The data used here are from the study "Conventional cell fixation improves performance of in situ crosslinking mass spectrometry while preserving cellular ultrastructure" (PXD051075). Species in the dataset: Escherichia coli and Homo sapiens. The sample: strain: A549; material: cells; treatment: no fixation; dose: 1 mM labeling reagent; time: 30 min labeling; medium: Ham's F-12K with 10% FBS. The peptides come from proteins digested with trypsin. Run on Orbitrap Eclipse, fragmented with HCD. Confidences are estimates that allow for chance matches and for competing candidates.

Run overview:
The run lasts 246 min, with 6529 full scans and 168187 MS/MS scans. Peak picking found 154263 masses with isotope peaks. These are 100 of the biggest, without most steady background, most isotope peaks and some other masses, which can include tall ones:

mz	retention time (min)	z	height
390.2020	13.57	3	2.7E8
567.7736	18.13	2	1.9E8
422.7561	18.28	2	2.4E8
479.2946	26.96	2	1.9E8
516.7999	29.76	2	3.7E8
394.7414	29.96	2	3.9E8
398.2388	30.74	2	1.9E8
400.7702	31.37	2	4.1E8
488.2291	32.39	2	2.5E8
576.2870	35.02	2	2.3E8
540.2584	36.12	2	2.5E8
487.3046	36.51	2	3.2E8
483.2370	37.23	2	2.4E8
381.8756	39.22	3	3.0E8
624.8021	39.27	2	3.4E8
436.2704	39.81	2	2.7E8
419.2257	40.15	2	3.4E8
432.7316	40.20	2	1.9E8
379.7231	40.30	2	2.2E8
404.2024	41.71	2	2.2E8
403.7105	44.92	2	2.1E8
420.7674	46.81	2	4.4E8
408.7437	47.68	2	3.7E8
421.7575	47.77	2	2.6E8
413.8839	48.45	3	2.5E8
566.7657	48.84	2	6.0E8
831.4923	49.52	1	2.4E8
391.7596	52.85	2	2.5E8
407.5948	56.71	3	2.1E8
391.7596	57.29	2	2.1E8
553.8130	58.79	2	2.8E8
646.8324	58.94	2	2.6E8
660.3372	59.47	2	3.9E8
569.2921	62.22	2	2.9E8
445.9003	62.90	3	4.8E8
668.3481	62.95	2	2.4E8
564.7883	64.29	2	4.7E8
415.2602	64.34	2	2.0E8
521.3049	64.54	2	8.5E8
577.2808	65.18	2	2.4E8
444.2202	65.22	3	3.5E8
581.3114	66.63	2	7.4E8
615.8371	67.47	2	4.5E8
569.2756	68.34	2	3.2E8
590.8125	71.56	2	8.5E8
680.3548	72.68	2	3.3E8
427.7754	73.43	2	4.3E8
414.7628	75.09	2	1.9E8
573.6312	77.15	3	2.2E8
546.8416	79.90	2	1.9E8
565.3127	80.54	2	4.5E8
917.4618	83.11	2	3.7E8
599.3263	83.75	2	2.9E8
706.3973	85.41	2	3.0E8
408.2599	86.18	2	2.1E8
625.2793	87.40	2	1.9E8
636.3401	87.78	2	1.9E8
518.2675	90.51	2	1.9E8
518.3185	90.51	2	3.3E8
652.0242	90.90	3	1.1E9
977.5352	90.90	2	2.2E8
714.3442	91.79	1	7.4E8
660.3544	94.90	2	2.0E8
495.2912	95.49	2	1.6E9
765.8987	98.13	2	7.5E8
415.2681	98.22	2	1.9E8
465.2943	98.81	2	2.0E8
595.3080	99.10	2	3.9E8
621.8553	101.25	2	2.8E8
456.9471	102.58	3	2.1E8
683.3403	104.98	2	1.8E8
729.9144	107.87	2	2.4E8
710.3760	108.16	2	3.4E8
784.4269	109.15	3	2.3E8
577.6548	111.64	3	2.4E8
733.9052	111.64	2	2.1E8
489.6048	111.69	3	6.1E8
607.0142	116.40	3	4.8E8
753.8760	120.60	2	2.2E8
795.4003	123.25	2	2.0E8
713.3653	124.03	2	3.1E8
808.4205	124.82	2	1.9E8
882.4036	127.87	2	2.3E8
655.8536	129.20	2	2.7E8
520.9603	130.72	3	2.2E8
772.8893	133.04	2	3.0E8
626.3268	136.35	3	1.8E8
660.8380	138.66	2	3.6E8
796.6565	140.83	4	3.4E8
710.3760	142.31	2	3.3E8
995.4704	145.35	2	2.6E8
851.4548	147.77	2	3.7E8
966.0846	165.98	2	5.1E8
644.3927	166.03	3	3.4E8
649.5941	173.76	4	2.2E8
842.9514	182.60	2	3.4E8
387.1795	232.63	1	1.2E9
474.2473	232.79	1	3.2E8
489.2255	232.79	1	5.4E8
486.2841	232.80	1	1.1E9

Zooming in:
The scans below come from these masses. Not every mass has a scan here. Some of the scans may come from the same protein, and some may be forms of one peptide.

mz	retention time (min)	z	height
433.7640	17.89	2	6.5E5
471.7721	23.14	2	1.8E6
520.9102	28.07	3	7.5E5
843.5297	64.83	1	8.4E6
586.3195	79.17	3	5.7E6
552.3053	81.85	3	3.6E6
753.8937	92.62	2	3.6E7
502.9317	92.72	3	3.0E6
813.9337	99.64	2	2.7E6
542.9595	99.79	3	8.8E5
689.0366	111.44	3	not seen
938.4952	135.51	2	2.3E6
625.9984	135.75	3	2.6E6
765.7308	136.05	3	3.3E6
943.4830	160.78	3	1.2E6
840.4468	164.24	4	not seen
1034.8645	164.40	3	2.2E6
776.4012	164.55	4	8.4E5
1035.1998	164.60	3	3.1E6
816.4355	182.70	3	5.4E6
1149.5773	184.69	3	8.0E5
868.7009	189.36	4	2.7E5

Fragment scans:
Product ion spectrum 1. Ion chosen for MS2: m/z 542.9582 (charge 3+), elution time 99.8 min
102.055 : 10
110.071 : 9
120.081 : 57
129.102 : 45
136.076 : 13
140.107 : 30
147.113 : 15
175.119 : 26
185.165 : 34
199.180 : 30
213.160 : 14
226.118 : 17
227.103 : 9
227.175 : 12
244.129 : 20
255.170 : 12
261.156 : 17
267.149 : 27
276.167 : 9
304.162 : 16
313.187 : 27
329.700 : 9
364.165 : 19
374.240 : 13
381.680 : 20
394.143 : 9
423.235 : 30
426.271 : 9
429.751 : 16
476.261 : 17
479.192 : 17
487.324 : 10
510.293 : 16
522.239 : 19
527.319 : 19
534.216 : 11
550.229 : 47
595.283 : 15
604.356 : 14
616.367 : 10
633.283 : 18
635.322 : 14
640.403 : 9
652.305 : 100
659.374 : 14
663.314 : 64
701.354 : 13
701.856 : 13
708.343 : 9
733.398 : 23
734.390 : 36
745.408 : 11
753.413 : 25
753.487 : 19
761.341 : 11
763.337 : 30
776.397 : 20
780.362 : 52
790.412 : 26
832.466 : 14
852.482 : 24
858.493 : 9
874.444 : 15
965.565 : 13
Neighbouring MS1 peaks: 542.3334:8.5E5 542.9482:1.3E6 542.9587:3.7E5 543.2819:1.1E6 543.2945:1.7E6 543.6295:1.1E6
Leading candidate: GAK[+56.0262]LTPEEEEILNK (confidence 80%); else something else (confidence 20%)
Source protein: Small ribosomal subunit protein eS8 (RPS8, P62241), if the peptide is right
Annotated peaks: immonium E 102.055, y1-H2O 129.102, y1 147.113, y2-NH3 244.129, y2 261.156, b3 313.187, y3 374.240, b4 426.271, y4 487.324, b5-NH3 510.293, b5 527.319, y5 616.367, y6 745.408, b7 753.413, y7 874.444

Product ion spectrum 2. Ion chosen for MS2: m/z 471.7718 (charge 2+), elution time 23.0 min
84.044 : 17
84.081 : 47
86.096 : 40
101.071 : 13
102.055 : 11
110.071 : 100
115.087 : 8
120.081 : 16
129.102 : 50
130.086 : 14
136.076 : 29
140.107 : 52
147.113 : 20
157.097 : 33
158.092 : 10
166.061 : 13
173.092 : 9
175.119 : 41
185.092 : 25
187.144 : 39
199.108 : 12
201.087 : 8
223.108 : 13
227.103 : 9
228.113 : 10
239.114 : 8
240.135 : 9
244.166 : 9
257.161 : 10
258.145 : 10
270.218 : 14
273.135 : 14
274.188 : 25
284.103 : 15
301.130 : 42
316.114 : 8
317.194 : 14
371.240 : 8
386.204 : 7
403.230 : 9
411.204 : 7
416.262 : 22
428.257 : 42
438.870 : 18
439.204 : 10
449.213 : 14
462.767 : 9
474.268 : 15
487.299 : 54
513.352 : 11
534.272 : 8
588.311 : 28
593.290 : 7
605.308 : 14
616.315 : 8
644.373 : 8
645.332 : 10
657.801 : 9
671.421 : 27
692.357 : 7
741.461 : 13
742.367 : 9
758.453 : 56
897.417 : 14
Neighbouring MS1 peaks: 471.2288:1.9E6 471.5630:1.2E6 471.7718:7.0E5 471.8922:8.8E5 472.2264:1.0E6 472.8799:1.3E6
Leading candidate: SPSK[+56.0262]AVAAR (confidence 90%)
Source protein: Protein transport protein Sec61 subunit beta (SEC61B, P60468)
Annotated peaks: a2 157.097, y1-NH3 158.092, y1 175.119, b2 185.092, y3 317.194, y4 416.262, y8^2 428.257, parent-H2O^2 462.767, y5 487.299, y6 671.421, y7 758.453

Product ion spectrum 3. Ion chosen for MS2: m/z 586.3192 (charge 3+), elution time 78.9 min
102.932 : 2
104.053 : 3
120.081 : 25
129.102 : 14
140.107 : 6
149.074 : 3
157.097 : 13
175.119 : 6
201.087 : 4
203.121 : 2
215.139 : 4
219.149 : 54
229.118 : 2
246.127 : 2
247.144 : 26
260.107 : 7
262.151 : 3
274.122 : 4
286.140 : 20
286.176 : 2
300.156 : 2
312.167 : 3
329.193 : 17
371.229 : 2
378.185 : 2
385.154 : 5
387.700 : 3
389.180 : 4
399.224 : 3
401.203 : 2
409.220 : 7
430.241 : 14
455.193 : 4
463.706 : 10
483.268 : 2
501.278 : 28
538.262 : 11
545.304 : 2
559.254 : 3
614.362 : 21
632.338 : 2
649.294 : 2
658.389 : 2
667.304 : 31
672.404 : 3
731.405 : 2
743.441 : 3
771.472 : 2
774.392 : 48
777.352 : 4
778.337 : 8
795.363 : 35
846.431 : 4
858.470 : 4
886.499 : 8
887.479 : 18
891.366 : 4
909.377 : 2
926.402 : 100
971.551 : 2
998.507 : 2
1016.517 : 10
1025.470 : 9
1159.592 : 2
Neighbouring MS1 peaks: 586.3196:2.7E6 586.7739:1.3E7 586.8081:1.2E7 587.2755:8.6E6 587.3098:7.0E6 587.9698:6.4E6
Leading candidate: LSNK[+56.0262]VEAIDVEEAKR (confidence 35%); else something else (confidence 65%)
Source protein: DNA replication licensing factor MCM4 (MCM4, P33991), if the peptide is right
Annotated peaks: y1 175.119, y5 632.338, y6 731.405, y7 846.431, y10 1159.592

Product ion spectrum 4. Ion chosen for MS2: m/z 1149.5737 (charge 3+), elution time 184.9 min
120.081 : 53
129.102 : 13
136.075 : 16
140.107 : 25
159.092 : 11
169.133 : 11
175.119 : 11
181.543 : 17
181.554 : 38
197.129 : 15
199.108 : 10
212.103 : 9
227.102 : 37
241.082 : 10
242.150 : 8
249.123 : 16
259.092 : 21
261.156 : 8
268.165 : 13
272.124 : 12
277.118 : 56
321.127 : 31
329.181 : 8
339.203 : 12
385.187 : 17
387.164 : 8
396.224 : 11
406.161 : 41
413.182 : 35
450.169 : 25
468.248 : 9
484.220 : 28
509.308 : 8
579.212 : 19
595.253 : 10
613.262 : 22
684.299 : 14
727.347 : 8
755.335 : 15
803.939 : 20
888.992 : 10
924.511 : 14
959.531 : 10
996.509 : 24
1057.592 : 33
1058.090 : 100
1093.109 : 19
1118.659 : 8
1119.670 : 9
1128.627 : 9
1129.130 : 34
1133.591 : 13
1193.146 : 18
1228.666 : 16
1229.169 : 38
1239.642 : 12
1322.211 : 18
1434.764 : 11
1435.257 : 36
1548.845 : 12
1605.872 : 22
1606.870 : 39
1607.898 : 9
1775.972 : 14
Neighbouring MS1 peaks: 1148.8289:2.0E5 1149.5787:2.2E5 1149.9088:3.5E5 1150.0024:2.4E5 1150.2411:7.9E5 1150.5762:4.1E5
Leading candidate: [+42.0106]-MFEEPEWAEAAPVAAGLGPVISRPPPAASSQNK (confidence 90%)
Source protein: Ribosomal RNA-processing protein 8 (RRP8, O43159)
Annotated peaks: immonium F 120.081, y1-H2O 129.102, immonium W 159.092, internal VAA 242.150, y2 261.156, internal APV 268.165, internal AEA 272.124, b2 321.127, internal AAPV 339.203, internal EWA 387.164, internal PVAAG 396.224, internal FEE 406.161, internal PEW 413.182, b3 450.169, internal PEWA 484.220, internal PVAAGL 509.308, b4 579.212, internal PEWAE 613.262, internal PEWAEA 684.299, y20^2 959.531, y10 996.509, y22^2 1057.592, y23^2 1093.109, y24^2 1128.627, y25^2 1193.146, y26^2 1228.666, y26^2 iso1 1229.169, y12 1239.642, y29^2 1434.764, y29^2 iso1 1435.257, y15 1548.845, y16 1605.872, y16 iso1 1606.870, y18 1775.972

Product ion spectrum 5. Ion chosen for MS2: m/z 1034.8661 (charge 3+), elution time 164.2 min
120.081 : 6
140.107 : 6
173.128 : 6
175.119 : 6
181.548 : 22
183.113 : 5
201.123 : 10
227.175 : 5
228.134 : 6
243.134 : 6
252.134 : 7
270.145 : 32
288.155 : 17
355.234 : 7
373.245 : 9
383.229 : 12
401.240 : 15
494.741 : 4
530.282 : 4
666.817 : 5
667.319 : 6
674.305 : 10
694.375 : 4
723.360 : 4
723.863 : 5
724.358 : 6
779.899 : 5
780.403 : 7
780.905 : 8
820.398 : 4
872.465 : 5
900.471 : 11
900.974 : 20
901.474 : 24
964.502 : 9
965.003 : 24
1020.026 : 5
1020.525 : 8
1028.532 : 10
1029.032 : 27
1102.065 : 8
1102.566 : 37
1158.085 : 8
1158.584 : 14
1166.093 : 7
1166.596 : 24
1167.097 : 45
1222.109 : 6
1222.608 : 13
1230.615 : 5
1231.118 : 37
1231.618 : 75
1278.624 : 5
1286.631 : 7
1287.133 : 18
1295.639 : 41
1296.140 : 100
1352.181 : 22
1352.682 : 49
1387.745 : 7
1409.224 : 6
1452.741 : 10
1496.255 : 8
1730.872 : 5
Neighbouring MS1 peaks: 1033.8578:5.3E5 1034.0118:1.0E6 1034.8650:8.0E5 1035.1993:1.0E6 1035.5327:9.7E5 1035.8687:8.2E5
Leading candidate: ISSLLEEQFQQGK[+56.0262]LLAC[+57.0215]IASRPGQC[+57.0215]GR (confidence 75%); else something else (confidence 25%)
Source protein: Small ribosomal subunit protein eS8 (RPS8, P62241), if the peptide is right
Annotated peaks: immonium F 120.081, a2 173.128, y1 175.119, b2-H2O 183.113, b2 201.123, b3-H2O 270.145, b3 288.155, internal GK[+56.0262]L 355.234, a4 373.245, b4-H2O 383.229, b4 401.240, y9^2 494.741, y12^2 666.817, y12^2 iso1 667.319, y6 674.305, y13^2 723.360, y13^2 iso1 723.863, y14^2 779.899, y14^2 iso1 780.403, y14^2 iso2 780.905, b8 900.471, y17^2 964.502, y18-NH3^2 1020.026, y18-NH3^2 iso1 1020.525, y18^2 1028.532, y19^2 1102.065, y20^2 1166.093, y21-NH3^2 1222.109, y21-NH3^2 iso1 1222.608, y21^2 1230.615, b11-NH3 1286.631

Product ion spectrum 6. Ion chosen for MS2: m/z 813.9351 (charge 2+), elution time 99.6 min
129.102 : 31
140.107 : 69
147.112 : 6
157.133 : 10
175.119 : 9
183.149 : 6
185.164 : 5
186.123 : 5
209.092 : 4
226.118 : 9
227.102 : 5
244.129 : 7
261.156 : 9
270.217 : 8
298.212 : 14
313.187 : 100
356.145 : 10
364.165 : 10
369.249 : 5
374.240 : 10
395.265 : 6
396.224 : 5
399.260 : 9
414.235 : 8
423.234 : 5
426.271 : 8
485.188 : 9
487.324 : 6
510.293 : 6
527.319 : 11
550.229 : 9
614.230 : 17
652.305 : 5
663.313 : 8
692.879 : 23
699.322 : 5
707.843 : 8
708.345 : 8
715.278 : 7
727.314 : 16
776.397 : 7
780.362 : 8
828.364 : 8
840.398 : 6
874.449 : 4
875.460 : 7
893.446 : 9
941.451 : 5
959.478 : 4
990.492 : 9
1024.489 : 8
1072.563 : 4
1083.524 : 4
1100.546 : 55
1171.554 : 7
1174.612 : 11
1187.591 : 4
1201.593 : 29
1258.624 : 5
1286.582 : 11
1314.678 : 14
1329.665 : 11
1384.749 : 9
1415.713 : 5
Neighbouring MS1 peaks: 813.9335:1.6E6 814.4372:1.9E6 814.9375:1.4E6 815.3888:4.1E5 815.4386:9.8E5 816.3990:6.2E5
Leading candidate: GAK[+56.0262]LTPEEEEILNK (confidence 90%)
Source protein: Small ribosomal subunit protein eS8 (RPS8, P62241)
Annotated peaks: y1-H2O 129.102, y1 147.112, y2-NH3 244.129, y2 261.156, b3 313.187, internal PEE 356.145, internal AK[+56.0262]L 369.249, y3 374.240, internal K[+56.0262]LT 399.260, b4 426.271, internal PEEE 485.188, y4 487.324, b5-NH3 510.293, b5 527.319, internal PEEEE 614.230, internal PEEEEI 727.314, y7 874.449, y9-NH3 1083.524, y9 1100.546, y10 1201.593, y11 1314.678

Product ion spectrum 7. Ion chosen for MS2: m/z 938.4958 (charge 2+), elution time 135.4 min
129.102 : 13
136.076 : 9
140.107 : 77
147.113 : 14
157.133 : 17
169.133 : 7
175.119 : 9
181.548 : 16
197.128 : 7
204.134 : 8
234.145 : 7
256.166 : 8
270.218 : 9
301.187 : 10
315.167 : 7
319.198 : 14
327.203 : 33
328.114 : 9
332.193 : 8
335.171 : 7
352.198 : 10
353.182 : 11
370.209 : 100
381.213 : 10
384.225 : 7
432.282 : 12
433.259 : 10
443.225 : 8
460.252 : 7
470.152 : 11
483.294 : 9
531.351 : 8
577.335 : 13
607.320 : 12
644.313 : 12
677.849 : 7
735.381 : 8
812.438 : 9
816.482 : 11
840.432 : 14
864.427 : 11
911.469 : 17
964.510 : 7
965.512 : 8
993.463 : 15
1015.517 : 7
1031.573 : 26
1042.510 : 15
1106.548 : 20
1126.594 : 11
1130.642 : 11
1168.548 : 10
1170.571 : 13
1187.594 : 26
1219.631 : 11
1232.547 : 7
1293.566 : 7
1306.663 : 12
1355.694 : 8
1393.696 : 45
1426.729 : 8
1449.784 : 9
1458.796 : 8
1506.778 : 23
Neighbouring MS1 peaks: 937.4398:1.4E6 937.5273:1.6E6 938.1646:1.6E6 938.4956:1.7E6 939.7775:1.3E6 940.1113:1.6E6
Leading candidate: NAK[+56.0262]ISSLLEEQFQQGK (confidence 90%)
Source protein: Small ribosomal subunit protein eS8 (RPS8, P62241)
Annotated peaks: y1-H2O 129.102, y1 147.113, y2 204.134, y3-NH3 315.167, y3 332.193, b3-H2O 352.198, b3-NH3 353.182, b3 370.209, b8-H2O^2 433.259, y4-NH3 443.225, y4 460.252, b4 483.294, y5 607.320, y6 735.381, y7 864.427, y8 993.463, y9 1106.548, y10 1219.631, y11 1306.663, y12 1393.696, y13 1506.778

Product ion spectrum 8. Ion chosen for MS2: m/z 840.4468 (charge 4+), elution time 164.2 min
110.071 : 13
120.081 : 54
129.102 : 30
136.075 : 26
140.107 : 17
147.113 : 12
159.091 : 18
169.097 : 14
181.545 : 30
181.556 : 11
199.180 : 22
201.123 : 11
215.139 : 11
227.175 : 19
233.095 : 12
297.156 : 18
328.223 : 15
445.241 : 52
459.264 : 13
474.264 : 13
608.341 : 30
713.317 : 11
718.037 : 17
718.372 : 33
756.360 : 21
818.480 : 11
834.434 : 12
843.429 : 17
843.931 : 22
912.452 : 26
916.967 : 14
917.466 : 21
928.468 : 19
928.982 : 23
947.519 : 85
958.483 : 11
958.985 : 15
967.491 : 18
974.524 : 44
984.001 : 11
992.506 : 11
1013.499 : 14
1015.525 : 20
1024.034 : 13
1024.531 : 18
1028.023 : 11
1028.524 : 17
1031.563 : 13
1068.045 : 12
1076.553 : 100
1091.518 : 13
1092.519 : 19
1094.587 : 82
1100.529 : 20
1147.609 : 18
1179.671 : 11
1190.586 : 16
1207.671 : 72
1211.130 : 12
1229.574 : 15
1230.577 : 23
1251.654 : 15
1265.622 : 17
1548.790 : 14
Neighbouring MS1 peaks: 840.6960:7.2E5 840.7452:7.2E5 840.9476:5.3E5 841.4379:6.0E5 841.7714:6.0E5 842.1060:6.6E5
Leading candidate: KGPEPVPLEFIPAQGLLGRPGELC[+57.0215]AQHFTLS (confidence 90%)
Source protein: Nucleolar complex protein 4 homolog (NOC4L, Q9BVI4)
Annotated peaks: immonium H 110.071, immonium F 120.081, b2-NH3 169.097, internal LL-CO 199.180, y2-H2O 201.123, internal TL 215.139, internal LL 227.175, internal PAQ 297.156, b9^2 474.264, b6 608.341, y20^3 718.037, y20^3 iso1 718.372, b8 818.480, y15^2 843.429, y15^2 iso1 843.931, b9 947.519, y18-NH3^2 984.001, y18^2 992.506, y19^2 1028.023, y19^2 iso1 1028.524, y20-NH3^2 1068.045, y20^2 1076.553, b10 1094.587, a11 1179.671, b11 1207.671
Likely co-fragmented peptide: IKWGDAGAEYVVESTGVFTTMEK [z=3] - y1 147.113, y6 756.360, y8 912.452, y9 1013.499, b10 1091.518, y10 1100.529, b11 1190.586, y11 1229.574

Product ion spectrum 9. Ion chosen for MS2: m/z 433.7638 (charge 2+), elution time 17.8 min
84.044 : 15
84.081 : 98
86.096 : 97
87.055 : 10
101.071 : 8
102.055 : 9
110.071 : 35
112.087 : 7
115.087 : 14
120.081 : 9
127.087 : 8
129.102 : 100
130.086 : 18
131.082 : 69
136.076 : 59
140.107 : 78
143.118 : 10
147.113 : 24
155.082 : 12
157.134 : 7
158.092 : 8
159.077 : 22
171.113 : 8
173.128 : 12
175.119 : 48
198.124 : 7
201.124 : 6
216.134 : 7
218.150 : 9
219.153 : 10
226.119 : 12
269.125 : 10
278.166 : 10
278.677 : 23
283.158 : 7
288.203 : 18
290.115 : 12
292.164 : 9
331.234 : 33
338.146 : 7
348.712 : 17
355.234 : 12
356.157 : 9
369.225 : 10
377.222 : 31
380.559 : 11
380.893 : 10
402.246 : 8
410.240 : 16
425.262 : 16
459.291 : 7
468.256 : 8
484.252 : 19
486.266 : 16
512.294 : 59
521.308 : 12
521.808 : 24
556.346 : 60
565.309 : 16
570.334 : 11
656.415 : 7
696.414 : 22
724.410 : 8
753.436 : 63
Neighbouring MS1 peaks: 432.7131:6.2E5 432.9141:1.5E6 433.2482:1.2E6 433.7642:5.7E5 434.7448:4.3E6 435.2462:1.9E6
Leading candidate: LLQSHLR (confidence 95%)
Source protein: Zinc transporter ZIP1 (SLC39A1, Q9NY26)
Annotated peaks: immonium Q-NH3 84.044, immonium L/I 86.096, immonium Q 101.071, immonium H 110.071, immonium R-NH3 112.087, y1-NH3 158.092, y1 175.119, y2 288.203, b3 355.234, y6^2 377.222, y3 425.262, y4 512.294, y6 753.436

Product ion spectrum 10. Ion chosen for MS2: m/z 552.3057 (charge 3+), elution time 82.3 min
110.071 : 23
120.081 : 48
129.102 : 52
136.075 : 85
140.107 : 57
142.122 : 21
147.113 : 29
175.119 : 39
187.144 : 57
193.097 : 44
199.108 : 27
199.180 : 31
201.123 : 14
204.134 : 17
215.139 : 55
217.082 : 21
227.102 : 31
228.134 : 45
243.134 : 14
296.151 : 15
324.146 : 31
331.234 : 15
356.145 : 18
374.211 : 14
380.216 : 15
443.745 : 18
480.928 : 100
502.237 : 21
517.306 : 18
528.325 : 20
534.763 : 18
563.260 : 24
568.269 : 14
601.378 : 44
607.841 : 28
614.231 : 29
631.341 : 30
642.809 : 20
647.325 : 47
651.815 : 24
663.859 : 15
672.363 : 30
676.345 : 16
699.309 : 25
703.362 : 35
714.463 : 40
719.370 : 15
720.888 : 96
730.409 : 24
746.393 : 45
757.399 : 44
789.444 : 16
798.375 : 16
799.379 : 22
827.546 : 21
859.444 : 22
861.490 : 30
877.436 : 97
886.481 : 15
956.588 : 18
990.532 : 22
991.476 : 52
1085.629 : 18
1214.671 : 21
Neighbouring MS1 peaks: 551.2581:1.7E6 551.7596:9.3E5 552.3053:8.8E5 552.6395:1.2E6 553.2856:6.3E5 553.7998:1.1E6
Leading candidate: LTPEEEEILNK[+56.0262]KR (confidence 50%); else LTPEEEEILNKK[+56.0262]R (confidence 35%)
These differ only in where the modification sits.
Source protein: Small ribosomal subunit protein eS8 (RPS8, P62241)
Annotated peaks (top candidate): y1 175.119, a2 187.144, b2 215.139, internal PEE 356.145, y11^3 480.928, y4 601.378, y9^2 607.841, internal PEEEE 614.231, y10^2 672.363, y5 714.463, y11^2 720.888, y6 827.546, y7 956.588, y8 1085.629, y9 1214.671

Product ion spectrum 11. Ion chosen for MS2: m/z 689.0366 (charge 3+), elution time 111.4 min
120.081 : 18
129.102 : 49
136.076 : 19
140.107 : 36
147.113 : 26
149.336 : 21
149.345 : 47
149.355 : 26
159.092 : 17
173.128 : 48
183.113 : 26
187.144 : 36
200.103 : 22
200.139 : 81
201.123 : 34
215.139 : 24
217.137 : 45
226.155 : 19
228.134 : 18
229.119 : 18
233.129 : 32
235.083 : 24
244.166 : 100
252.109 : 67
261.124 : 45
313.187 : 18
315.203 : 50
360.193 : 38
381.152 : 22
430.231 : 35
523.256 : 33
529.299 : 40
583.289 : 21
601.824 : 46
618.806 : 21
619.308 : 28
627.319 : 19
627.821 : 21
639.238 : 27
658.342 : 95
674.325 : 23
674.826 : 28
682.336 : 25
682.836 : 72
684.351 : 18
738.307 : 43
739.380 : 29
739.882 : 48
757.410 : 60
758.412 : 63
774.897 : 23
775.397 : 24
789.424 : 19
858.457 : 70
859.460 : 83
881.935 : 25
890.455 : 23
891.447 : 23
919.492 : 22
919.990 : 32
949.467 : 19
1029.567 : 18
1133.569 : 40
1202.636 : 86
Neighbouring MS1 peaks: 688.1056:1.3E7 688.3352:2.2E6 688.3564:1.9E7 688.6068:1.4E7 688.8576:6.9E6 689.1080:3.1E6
Leading candidate: NLPYVYIPSKTDLGAAAGSK (confidence 90%)
Source protein: H/ACA ribonucleoprotein complex subunit 2 (NHP2, Q9NX24)
Annotated peaks: y1-H2O 129.102, immonium Y 136.076, y1 147.113, a2 200.139, b2 228.134, y13^2 601.824, y9 789.424, y10 890.455, y18^2 919.492, y18^2 iso1 919.990, y13 1202.636
Likely co-fragmented peptide: NHEEEVKGLQAQIASSGLTVEVDAPK [z=4] - y2 244.166, b2 252.109, y3 315.203, b3 381.152, y4 430.231, y5 529.299, b5 639.238, y6 658.342, b6 738.307, y7 757.410, y8 858.457

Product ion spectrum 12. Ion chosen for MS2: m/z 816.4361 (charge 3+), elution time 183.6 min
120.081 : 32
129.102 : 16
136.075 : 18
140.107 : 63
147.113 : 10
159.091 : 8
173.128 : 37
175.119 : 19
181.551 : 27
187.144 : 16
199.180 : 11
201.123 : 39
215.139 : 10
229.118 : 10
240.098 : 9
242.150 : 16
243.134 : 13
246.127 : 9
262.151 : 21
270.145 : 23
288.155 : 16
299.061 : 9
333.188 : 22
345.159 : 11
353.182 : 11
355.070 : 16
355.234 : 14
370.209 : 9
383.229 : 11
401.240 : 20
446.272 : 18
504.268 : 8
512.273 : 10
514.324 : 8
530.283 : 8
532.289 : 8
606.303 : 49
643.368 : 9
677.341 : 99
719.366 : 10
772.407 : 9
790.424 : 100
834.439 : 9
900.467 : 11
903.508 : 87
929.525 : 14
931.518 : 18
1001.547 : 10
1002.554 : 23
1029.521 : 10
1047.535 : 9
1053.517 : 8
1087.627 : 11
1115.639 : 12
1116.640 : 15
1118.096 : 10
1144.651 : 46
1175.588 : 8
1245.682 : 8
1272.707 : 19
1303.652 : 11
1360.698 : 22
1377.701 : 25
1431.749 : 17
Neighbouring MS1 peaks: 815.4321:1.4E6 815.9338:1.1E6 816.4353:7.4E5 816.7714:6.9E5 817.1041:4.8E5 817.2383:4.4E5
Leading candidate: ISSLLEEQFQQGK[+56.0262]LLAC[+57.0215]IASR (confidence 90%)
Source protein: Small ribosomal subunit protein eS8 (RPS8, P62241)
Annotated peaks: immonium F 120.081, a2 173.128, y1 175.119, b2 201.123, internal LE-CO 215.139, internal GK[+56.0262] 242.150, internal LE 243.134, y2 262.151, b3-H2O 270.145, b3 288.155, y3 333.188, internal LAC[+57.0215] 345.159, internal GK[+56.0262]L 355.234, internal QGK[+56.0262] 370.209, b4-H2O 383.229, b4 401.240, y4 446.272, b5 514.324, y5 606.303, b6 643.368, y6 677.341, b7 772.407, y7 790.424, b8 900.467, y8 903.508, b9-H2O 1029.521, b9 1047.535, y9 1087.627, y10 1144.651, b10 1175.588, y11 1272.707, b11 1303.652

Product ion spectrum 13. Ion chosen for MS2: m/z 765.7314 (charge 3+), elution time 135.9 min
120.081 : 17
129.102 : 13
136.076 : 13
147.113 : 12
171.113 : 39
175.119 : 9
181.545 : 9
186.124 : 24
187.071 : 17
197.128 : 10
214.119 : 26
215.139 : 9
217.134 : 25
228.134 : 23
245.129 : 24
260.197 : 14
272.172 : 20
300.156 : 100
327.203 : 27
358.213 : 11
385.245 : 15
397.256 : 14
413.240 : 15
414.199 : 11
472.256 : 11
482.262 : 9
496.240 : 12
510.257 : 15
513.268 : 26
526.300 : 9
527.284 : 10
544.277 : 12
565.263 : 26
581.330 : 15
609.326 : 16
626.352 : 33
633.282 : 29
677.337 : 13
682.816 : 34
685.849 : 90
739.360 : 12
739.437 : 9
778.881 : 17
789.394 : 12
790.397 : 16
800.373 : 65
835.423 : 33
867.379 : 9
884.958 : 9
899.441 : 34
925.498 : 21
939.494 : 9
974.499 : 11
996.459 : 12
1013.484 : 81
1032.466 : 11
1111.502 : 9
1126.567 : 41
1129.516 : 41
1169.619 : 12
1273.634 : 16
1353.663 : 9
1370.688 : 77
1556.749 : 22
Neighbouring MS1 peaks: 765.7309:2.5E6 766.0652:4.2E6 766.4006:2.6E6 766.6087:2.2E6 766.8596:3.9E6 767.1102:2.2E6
Leading candidate: LGEINVIGEPFLNVNC[+57.0215]EHIK (confidence 99%)
Source protein: DNA replication licensing factor MCM4 (MCM4, P33991)
Annotated peaks: immonium F 120.081, y1-H2O 129.102, y1 147.113, b2 171.113, internal NV-CO 186.124, internal GE 187.071, internal NV 214.119, internal PF-CO 217.134, internal IN 228.134, internal PF 245.129, y2 260.197, b3 300.156, internal INV 327.203, internal PFL 358.213, a4 385.245, y3 397.256, b4 413.240, internal GEIN 414.199, internal PFLN 472.256, b5-NH3 510.257, y4 526.300, b5 527.284, b6-NH3 609.326, b6 626.352, y11-NH3^2 677.337, y11^2 685.849, b7 739.437, y13^2 778.881, y6 800.373, y14^2 835.423, y15^2 884.958, y7 899.441, b9 925.498, y8-NH3 996.459, y8 1013.484, y9 1126.567, b11 1169.619, y10 1273.634, y11-NH3 1353.663, y11 1370.688, y13 1556.749

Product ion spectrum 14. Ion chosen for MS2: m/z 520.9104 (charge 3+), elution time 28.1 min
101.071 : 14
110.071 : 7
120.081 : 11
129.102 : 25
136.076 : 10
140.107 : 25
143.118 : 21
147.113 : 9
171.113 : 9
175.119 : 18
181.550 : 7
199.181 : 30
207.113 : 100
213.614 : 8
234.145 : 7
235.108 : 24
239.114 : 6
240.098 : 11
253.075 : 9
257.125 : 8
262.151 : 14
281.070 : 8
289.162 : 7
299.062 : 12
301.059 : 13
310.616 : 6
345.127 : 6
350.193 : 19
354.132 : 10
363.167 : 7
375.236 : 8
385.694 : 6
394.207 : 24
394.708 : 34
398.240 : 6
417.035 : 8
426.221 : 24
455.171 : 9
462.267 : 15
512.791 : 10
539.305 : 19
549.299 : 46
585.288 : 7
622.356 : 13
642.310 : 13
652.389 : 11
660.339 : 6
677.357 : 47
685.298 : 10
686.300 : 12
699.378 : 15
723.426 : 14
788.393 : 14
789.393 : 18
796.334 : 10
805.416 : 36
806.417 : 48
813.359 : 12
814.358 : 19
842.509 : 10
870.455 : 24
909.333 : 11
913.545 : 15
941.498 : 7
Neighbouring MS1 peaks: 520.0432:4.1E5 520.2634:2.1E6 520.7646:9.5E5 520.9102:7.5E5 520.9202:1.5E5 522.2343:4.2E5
Leading candidate: C[+39.9949]HTTHSMALIHNR (confidence 75%); else something else (confidence 25%)
Source protein: DNA replication licensing factor MCM4 (MCM4, P33991), if the peptide is right
Annotated peaks: immonium H 110.071, y1 175.119, y3^2 213.614, a2 253.075, b2 281.070, y2 289.162, b5^2 310.616, b6-H2O^2 345.127, b6^2 354.132, y3 426.221, b8^2 455.171, y4 539.305, y5 652.389, b12-NH3^2 685.298, y6 723.426, b8 909.333, y8 941.498

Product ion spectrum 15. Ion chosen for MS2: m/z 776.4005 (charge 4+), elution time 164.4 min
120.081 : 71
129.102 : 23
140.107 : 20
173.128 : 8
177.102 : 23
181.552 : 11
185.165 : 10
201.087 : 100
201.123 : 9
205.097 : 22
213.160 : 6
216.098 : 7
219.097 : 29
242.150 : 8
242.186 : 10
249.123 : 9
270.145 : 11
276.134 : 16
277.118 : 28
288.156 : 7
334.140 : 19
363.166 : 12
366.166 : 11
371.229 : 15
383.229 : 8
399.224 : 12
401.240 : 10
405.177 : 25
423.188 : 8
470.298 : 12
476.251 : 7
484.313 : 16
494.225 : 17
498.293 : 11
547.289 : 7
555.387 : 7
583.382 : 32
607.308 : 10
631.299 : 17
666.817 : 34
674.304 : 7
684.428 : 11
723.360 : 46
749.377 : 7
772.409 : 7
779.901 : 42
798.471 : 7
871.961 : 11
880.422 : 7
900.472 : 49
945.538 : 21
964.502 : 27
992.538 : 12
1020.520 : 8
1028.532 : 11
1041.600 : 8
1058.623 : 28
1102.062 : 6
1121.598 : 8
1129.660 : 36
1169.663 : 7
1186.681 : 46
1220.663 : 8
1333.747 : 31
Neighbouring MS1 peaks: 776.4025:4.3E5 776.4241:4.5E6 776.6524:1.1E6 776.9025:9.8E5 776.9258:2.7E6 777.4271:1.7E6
Relative to scan 12, this peptide measures about 655.29 Da heavier. Shared peaks include scan 12's b2, b3, b4, b7 and b8.
Leading candidate: ISSLLEEQFQQGK[+56.0262]LLAC[+57.0215]IASRPGQC[+57.0215]GR (confidence 90%)
Source protein: Small ribosomal subunit protein eS8 (RPS8, P62241)
Annotated peaks: immonium F 120.081, a2 173.128, b2 201.123, b3-H2O 270.145, b3 288.156, b4-H2O 383.229, b4 401.240, internal EQF 405.177, y11^2 631.299, y12^2 666.817, y6 674.304, y13^2 723.360, b7 772.409, y14^2 779.901, y15^2 871.961, b8 900.472, y17^2 964.502, y18^2 1028.532, y19^2 1102.062

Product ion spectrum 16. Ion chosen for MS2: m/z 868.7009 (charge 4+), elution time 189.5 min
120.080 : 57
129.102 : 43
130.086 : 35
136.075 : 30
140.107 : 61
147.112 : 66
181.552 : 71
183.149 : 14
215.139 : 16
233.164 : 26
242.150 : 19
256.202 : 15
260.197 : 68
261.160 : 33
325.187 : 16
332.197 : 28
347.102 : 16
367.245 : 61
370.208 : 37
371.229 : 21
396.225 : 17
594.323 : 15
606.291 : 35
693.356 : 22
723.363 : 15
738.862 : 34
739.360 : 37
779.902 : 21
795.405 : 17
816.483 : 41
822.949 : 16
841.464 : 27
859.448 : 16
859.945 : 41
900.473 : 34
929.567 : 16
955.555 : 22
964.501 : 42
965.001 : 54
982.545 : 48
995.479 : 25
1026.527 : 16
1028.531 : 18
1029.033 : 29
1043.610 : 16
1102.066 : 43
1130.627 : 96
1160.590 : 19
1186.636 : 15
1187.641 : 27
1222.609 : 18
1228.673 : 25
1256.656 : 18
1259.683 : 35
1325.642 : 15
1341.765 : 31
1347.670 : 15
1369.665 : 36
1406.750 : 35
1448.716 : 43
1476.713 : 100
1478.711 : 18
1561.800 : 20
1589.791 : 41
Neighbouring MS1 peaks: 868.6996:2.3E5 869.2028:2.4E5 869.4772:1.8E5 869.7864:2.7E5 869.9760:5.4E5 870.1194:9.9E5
Leading candidate: NAK[+56.0262]ISSLLEEQFQQGK[+56.0262]LLAC[+57.0215]IASRPGQC[+57.0215]GR (confidence 40%); else something else (confidence 60%)
Source protein: Small ribosomal subunit protein eS8 (RPS8, P62241), if the peptide is right
Annotated peaks: immonium F 120.080, b4^2 242.150, b3 370.208, y13^2 723.363, y14^2 779.902, y16^2 900.473, y17^2 964.501, y17^2 iso1 965.001, y18^2 1028.531, y18^2 iso1 1029.033, y19^2 1102.066

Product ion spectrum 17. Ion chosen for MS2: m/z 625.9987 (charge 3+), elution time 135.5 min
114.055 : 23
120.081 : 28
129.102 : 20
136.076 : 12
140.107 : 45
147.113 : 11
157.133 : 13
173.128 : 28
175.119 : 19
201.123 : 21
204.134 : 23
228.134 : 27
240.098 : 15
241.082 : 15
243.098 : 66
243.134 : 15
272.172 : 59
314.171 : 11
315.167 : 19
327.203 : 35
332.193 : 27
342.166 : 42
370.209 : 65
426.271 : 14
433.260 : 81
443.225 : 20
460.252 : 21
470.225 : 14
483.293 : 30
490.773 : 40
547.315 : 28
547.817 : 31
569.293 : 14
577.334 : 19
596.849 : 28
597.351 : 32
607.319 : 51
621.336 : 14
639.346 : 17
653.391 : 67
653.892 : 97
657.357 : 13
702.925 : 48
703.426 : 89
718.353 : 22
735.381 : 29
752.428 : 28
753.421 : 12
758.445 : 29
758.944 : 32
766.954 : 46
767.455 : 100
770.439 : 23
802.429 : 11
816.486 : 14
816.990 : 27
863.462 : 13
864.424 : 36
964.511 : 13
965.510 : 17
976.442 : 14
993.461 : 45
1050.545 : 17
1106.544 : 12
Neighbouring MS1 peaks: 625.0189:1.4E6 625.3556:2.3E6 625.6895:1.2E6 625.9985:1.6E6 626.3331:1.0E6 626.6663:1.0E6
Same neutral mass as scan 7, in a different charge state and at about the same time. The peaks in common include scan 7's y2, y3, y4, y5, y6, y7, y8 and y9.
Leading candidate: NAK[+56.0262]ISSLLEEQFQQGK (confidence 90%)
Source protein: Small ribosomal subunit protein eS8 (RPS8, P62241)
Annotated peaks: immonium F 120.081, y1-H2O 129.102, y1 147.113, y2 204.134, y3-NH3 315.167, y3 332.193, b3 370.209, b8-H2O^2 433.260, y4-NH3 443.225, y4 460.252, b4 483.293, y5 607.319, b6-H2O 639.346, b6 657.357, y6-NH3 718.353, y6 735.381, b7-H2O 752.428, b7-NH3 753.421, b7 770.439, y7 864.424, y8-NH3 976.442, y8 993.461, y9 1106.544

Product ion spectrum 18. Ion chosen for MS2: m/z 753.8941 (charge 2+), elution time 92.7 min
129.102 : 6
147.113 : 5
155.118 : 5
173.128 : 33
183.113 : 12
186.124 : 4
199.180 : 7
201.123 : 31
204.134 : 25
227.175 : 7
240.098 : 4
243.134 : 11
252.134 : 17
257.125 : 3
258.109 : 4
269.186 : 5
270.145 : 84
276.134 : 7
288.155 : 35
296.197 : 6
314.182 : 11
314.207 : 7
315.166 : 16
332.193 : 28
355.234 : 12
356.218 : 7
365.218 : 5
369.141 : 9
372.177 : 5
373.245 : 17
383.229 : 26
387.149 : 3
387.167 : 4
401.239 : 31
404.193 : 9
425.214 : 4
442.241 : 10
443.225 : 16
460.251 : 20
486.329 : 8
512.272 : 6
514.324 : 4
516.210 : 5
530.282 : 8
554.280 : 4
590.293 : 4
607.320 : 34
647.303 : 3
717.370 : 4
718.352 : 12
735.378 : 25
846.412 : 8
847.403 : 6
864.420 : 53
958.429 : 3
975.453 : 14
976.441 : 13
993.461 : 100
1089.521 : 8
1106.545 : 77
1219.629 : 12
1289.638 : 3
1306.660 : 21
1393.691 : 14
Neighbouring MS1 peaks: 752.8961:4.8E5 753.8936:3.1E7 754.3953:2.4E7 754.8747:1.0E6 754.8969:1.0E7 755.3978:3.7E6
Relative to scan 17, this peptide measures about 369.20 Da lighter. Recurring here: that scan's y2, y3, y4, y5, y6, y7, y8 and y9. Moved by the same mass: that scan's b6 to 288.155 (b3 here), b7 to 401.239 (b4 here).
Leading candidate: ISSLLEEQFQQGK (confidence 99%)
Source protein: Small ribosomal subunit protein eS8 (RPS8, P62241)
Annotated peaks: y1-H2O 129.102, y1 147.113, a2 173.128, b2-H2O 183.113, y2-H2O 186.124, internal LL-CO 199.180, b2 201.123, y2 204.134, internal LL 227.175, internal EQ-H2O 240.098, internal LE 243.134, internal QQ 257.125, internal EQ 258.109, b3-H2O 270.145, internal QF 276.134, b3 288.155, internal SLL-H2O 296.197, y3-H2O 314.182, internal SLL 314.207, y3-NH3 315.166, y3 332.193, internal LLE 356.218, internal EEQ-H2O 369.141, internal LEE 372.177, a4 373.245, b4-H2O 383.229, internal EEQ 387.149, b4 401.239, internal QFQ 404.193, y4-H2O 442.241, y4-NH3 443.225, y4 460.251, a5 486.329, b5 514.324, y5-NH3 590.293, y5 607.320, y6-NH3 718.352, y6 735.378, y7-H2O 846.412, y7 864.420, y8-H2O 975.453, y8-NH3 976.441, y8 993.461, y9-NH3 1089.521, y9 1106.545, y10 1219.629, y11-NH3 1289.638, y11 1306.660, y12 1393.691

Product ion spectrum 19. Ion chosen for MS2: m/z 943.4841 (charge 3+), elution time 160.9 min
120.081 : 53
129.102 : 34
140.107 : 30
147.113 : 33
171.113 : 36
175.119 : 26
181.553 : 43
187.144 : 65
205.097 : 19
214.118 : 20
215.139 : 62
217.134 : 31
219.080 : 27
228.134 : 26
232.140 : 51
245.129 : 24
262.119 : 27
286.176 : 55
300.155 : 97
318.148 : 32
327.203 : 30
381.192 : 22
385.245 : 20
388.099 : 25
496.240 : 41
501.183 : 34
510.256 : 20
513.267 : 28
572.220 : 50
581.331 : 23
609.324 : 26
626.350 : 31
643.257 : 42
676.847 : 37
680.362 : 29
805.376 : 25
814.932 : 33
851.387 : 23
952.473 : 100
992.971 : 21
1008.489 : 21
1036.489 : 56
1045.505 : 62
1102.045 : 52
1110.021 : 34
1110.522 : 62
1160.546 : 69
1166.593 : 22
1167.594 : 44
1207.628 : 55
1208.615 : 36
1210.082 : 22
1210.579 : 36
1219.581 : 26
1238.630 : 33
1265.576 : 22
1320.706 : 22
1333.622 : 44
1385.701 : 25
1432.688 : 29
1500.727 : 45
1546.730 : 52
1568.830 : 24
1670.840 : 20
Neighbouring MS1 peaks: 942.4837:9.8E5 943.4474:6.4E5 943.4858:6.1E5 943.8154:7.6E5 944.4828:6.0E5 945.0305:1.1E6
Compared with scan 13, this peptide measures about 533.26 Da heavier. Shared peaks include scan 13's b2, b3, b6 and y1. Shifted by that mass, divided by the ion's charge: scan 13's y6 to 1333.622 (y10 here), y7 to 1432.688 (y11 here), y8 to 1546.730 (y12 here), y11^2 to 952.473 (y15^2 here), y13^2 to 1045.505 (y17^2 here).
Leading candidate: LGEINVIGEPFLNVNC[+57.0215]EHIK[+56.0262]SFDK (confidence 90%)
Source protein: DNA replication licensing factor MCM4 (MCM4, P33991)
Annotated peaks: immonium F 120.081, y1-H2O 129.102, y1 147.113, b2 171.113, b3 300.155, internal INV 327.203, internal IK[+56.0262]S 385.245, y4 496.240, b5-NH3 510.256, b6-NH3 609.324, b6 626.350, y5 680.362, y15^2 952.473, y16-NH3^2 1008.489, y17^2 1045.505, y18^2 1102.045, y9 1219.581, y10 1333.622, y11 1432.688, y12 1546.730

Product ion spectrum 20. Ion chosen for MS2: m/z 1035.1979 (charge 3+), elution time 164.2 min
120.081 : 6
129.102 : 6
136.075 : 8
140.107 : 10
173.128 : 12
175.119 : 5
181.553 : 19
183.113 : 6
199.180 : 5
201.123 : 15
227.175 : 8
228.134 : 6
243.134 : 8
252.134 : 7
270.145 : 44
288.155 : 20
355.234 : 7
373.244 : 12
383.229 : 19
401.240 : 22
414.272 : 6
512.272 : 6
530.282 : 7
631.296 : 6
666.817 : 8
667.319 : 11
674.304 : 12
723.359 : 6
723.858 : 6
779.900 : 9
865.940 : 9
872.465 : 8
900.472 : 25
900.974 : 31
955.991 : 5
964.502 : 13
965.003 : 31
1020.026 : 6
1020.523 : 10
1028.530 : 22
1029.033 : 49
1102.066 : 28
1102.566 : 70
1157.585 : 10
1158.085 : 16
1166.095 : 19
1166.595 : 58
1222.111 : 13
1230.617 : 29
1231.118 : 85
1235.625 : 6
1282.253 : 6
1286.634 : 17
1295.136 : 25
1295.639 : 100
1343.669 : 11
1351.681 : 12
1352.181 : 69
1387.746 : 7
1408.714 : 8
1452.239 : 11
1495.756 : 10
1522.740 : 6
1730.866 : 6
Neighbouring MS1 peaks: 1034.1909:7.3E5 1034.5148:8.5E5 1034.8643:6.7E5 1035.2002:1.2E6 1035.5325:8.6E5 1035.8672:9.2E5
Compared with scan 15, the neutral mass is about 1.00 Da heavier. The peaks in common include scan 15's b3, b4, b8, y6, y11^2, y12^2, y13^2 and y14^2. Shifted by that mass, divided by the ion's charge: that scan's y15^2 to 872.465, y17^2 to 965.003, y18^2 to 1029.033, y19^2 to 1102.566.
Leading candidate: ISSLLEEQFQQGK[+57.0215]LLAC[+57.0215]IASRPGQC[+57.0215]GR (confidence 90%)
Source protein: Small ribosomal subunit protein eS8 (RPS8, P62241)
Annotated peaks: immonium F 120.081, a2 173.128, y1 175.119, b2-H2O 183.113, internal LL-CO 199.180, b2 201.123, internal LL 227.175, internal LE 243.134, b3-H2O 270.145, b3 288.155, a4 373.244, b4-H2O 383.229, b4 401.240, y11^2 631.296, y12^2 666.817, y12^2 iso1 667.319, y6 674.304, y13^2 723.359, y13^2 iso1 723.858, y14^2 779.900, y15^2 872.465, b8 900.472, y16^2 900.974, y17-H2O^2 955.991, y17^2 965.003, y18-H2O^2 1020.026, y18-NH3^2 1020.523, y18^2 1029.033, y19^2 1102.566, b10-H2O 1157.585, y20-NH3^2 1158.085, y20^2 1166.595, y21-H2O^2 1222.111, y21^2 1231.118, b11-NH3 1286.634, y22^2 1295.639, b12-NH3 1343.669, y23^2 1352.181, y24^2 1408.714, y25^2 1452.239, y26^2 1495.756

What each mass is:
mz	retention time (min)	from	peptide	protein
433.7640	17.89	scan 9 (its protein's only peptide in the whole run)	LLQSHLR	SLC39A1 (rests on one peptide)
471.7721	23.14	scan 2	SPSK[+56.0262]AVAAR	SEC61B
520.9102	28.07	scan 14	C[+39.9949]HTTHSMALIHNR (uncertain)	MCM4, if the peptide is right
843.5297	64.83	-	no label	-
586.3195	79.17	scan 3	LSNK[+56.0262]VEAIDVEEAKR (only a guess)	MCM4, if the peptide is right
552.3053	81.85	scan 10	LTPEEEEILNK[+56.0262]KR (site uncertain)	RPS8
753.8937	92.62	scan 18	ISSLLEEQFQQGK	RPS8
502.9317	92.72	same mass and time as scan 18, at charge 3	ISSLLEEQFQQGK	RPS8
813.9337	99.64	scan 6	GAK[+56.0262]LTPEEEEILNK	RPS8
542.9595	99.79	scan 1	GAK[+56.0262]LTPEEEEILNK (uncertain)	RPS8, if the peptide is right
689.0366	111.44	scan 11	NLPYVYIPSKTDLGAAAGSK	NHP2
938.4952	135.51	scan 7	NAK[+56.0262]ISSLLEEQFQQGK	RPS8
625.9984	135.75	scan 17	NAK[+56.0262]ISSLLEEQFQQGK	RPS8
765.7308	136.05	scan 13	LGEINVIGEPFLNVNC[+57.0215]EHIK	MCM4
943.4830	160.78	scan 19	LGEINVIGEPFLNVNC[+57.0215]EHIK[+56.0262]SFDK	MCM4
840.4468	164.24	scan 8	KGPEPVPLEFIPAQGLLGRPGELC[+57.0215]AQHFTLS	NOC4L
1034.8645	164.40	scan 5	ISSLLEEQFQQGK[+56.0262]LLAC[+57.0215]IASRPGQC[+57.0215]GR (uncertain)	RPS8, if the peptide is right
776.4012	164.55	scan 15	ISSLLEEQFQQGK[+56.0262]LLAC[+57.0215]IASRPGQC[+57.0215]GR	RPS8
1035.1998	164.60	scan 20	ISSLLEEQFQQGK[+57.0215]LLAC[+57.0215]IASRPGQC[+57.0215]GR	RPS8
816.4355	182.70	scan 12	ISSLLEEQFQQGK[+56.0262]LLAC[+57.0215]IASR	RPS8
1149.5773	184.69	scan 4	[+42.0106]-MFEEPEWAEAAPVAAGLGPVISRPPPAASSQNK	RRP8
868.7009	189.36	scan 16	NAK[+56.0262]ISSLLEEQFQQGK[+56.0262]LLAC[+57.0215]IASRPGQC[+57.0215]GR (only a guess)	RPS8, if the peptide is right

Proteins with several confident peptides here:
- Scans 6, 7, 10, 12, 15, 17, 18 and 20: 6 peptides of Small ribosomal subunit protein eS8 (RPS8, P62241). These scans cover residues 126-141 and 155-184 of its 208 residues. Scans 1, 5 and 16 may belong here too.
- Scans 13 and 19: 2 peptides of DNA replication licensing factor MCM4 (MCM4, P33991). These scans cover residues 197-220 of its 863 residues. Scans 3 and 14 may belong here too.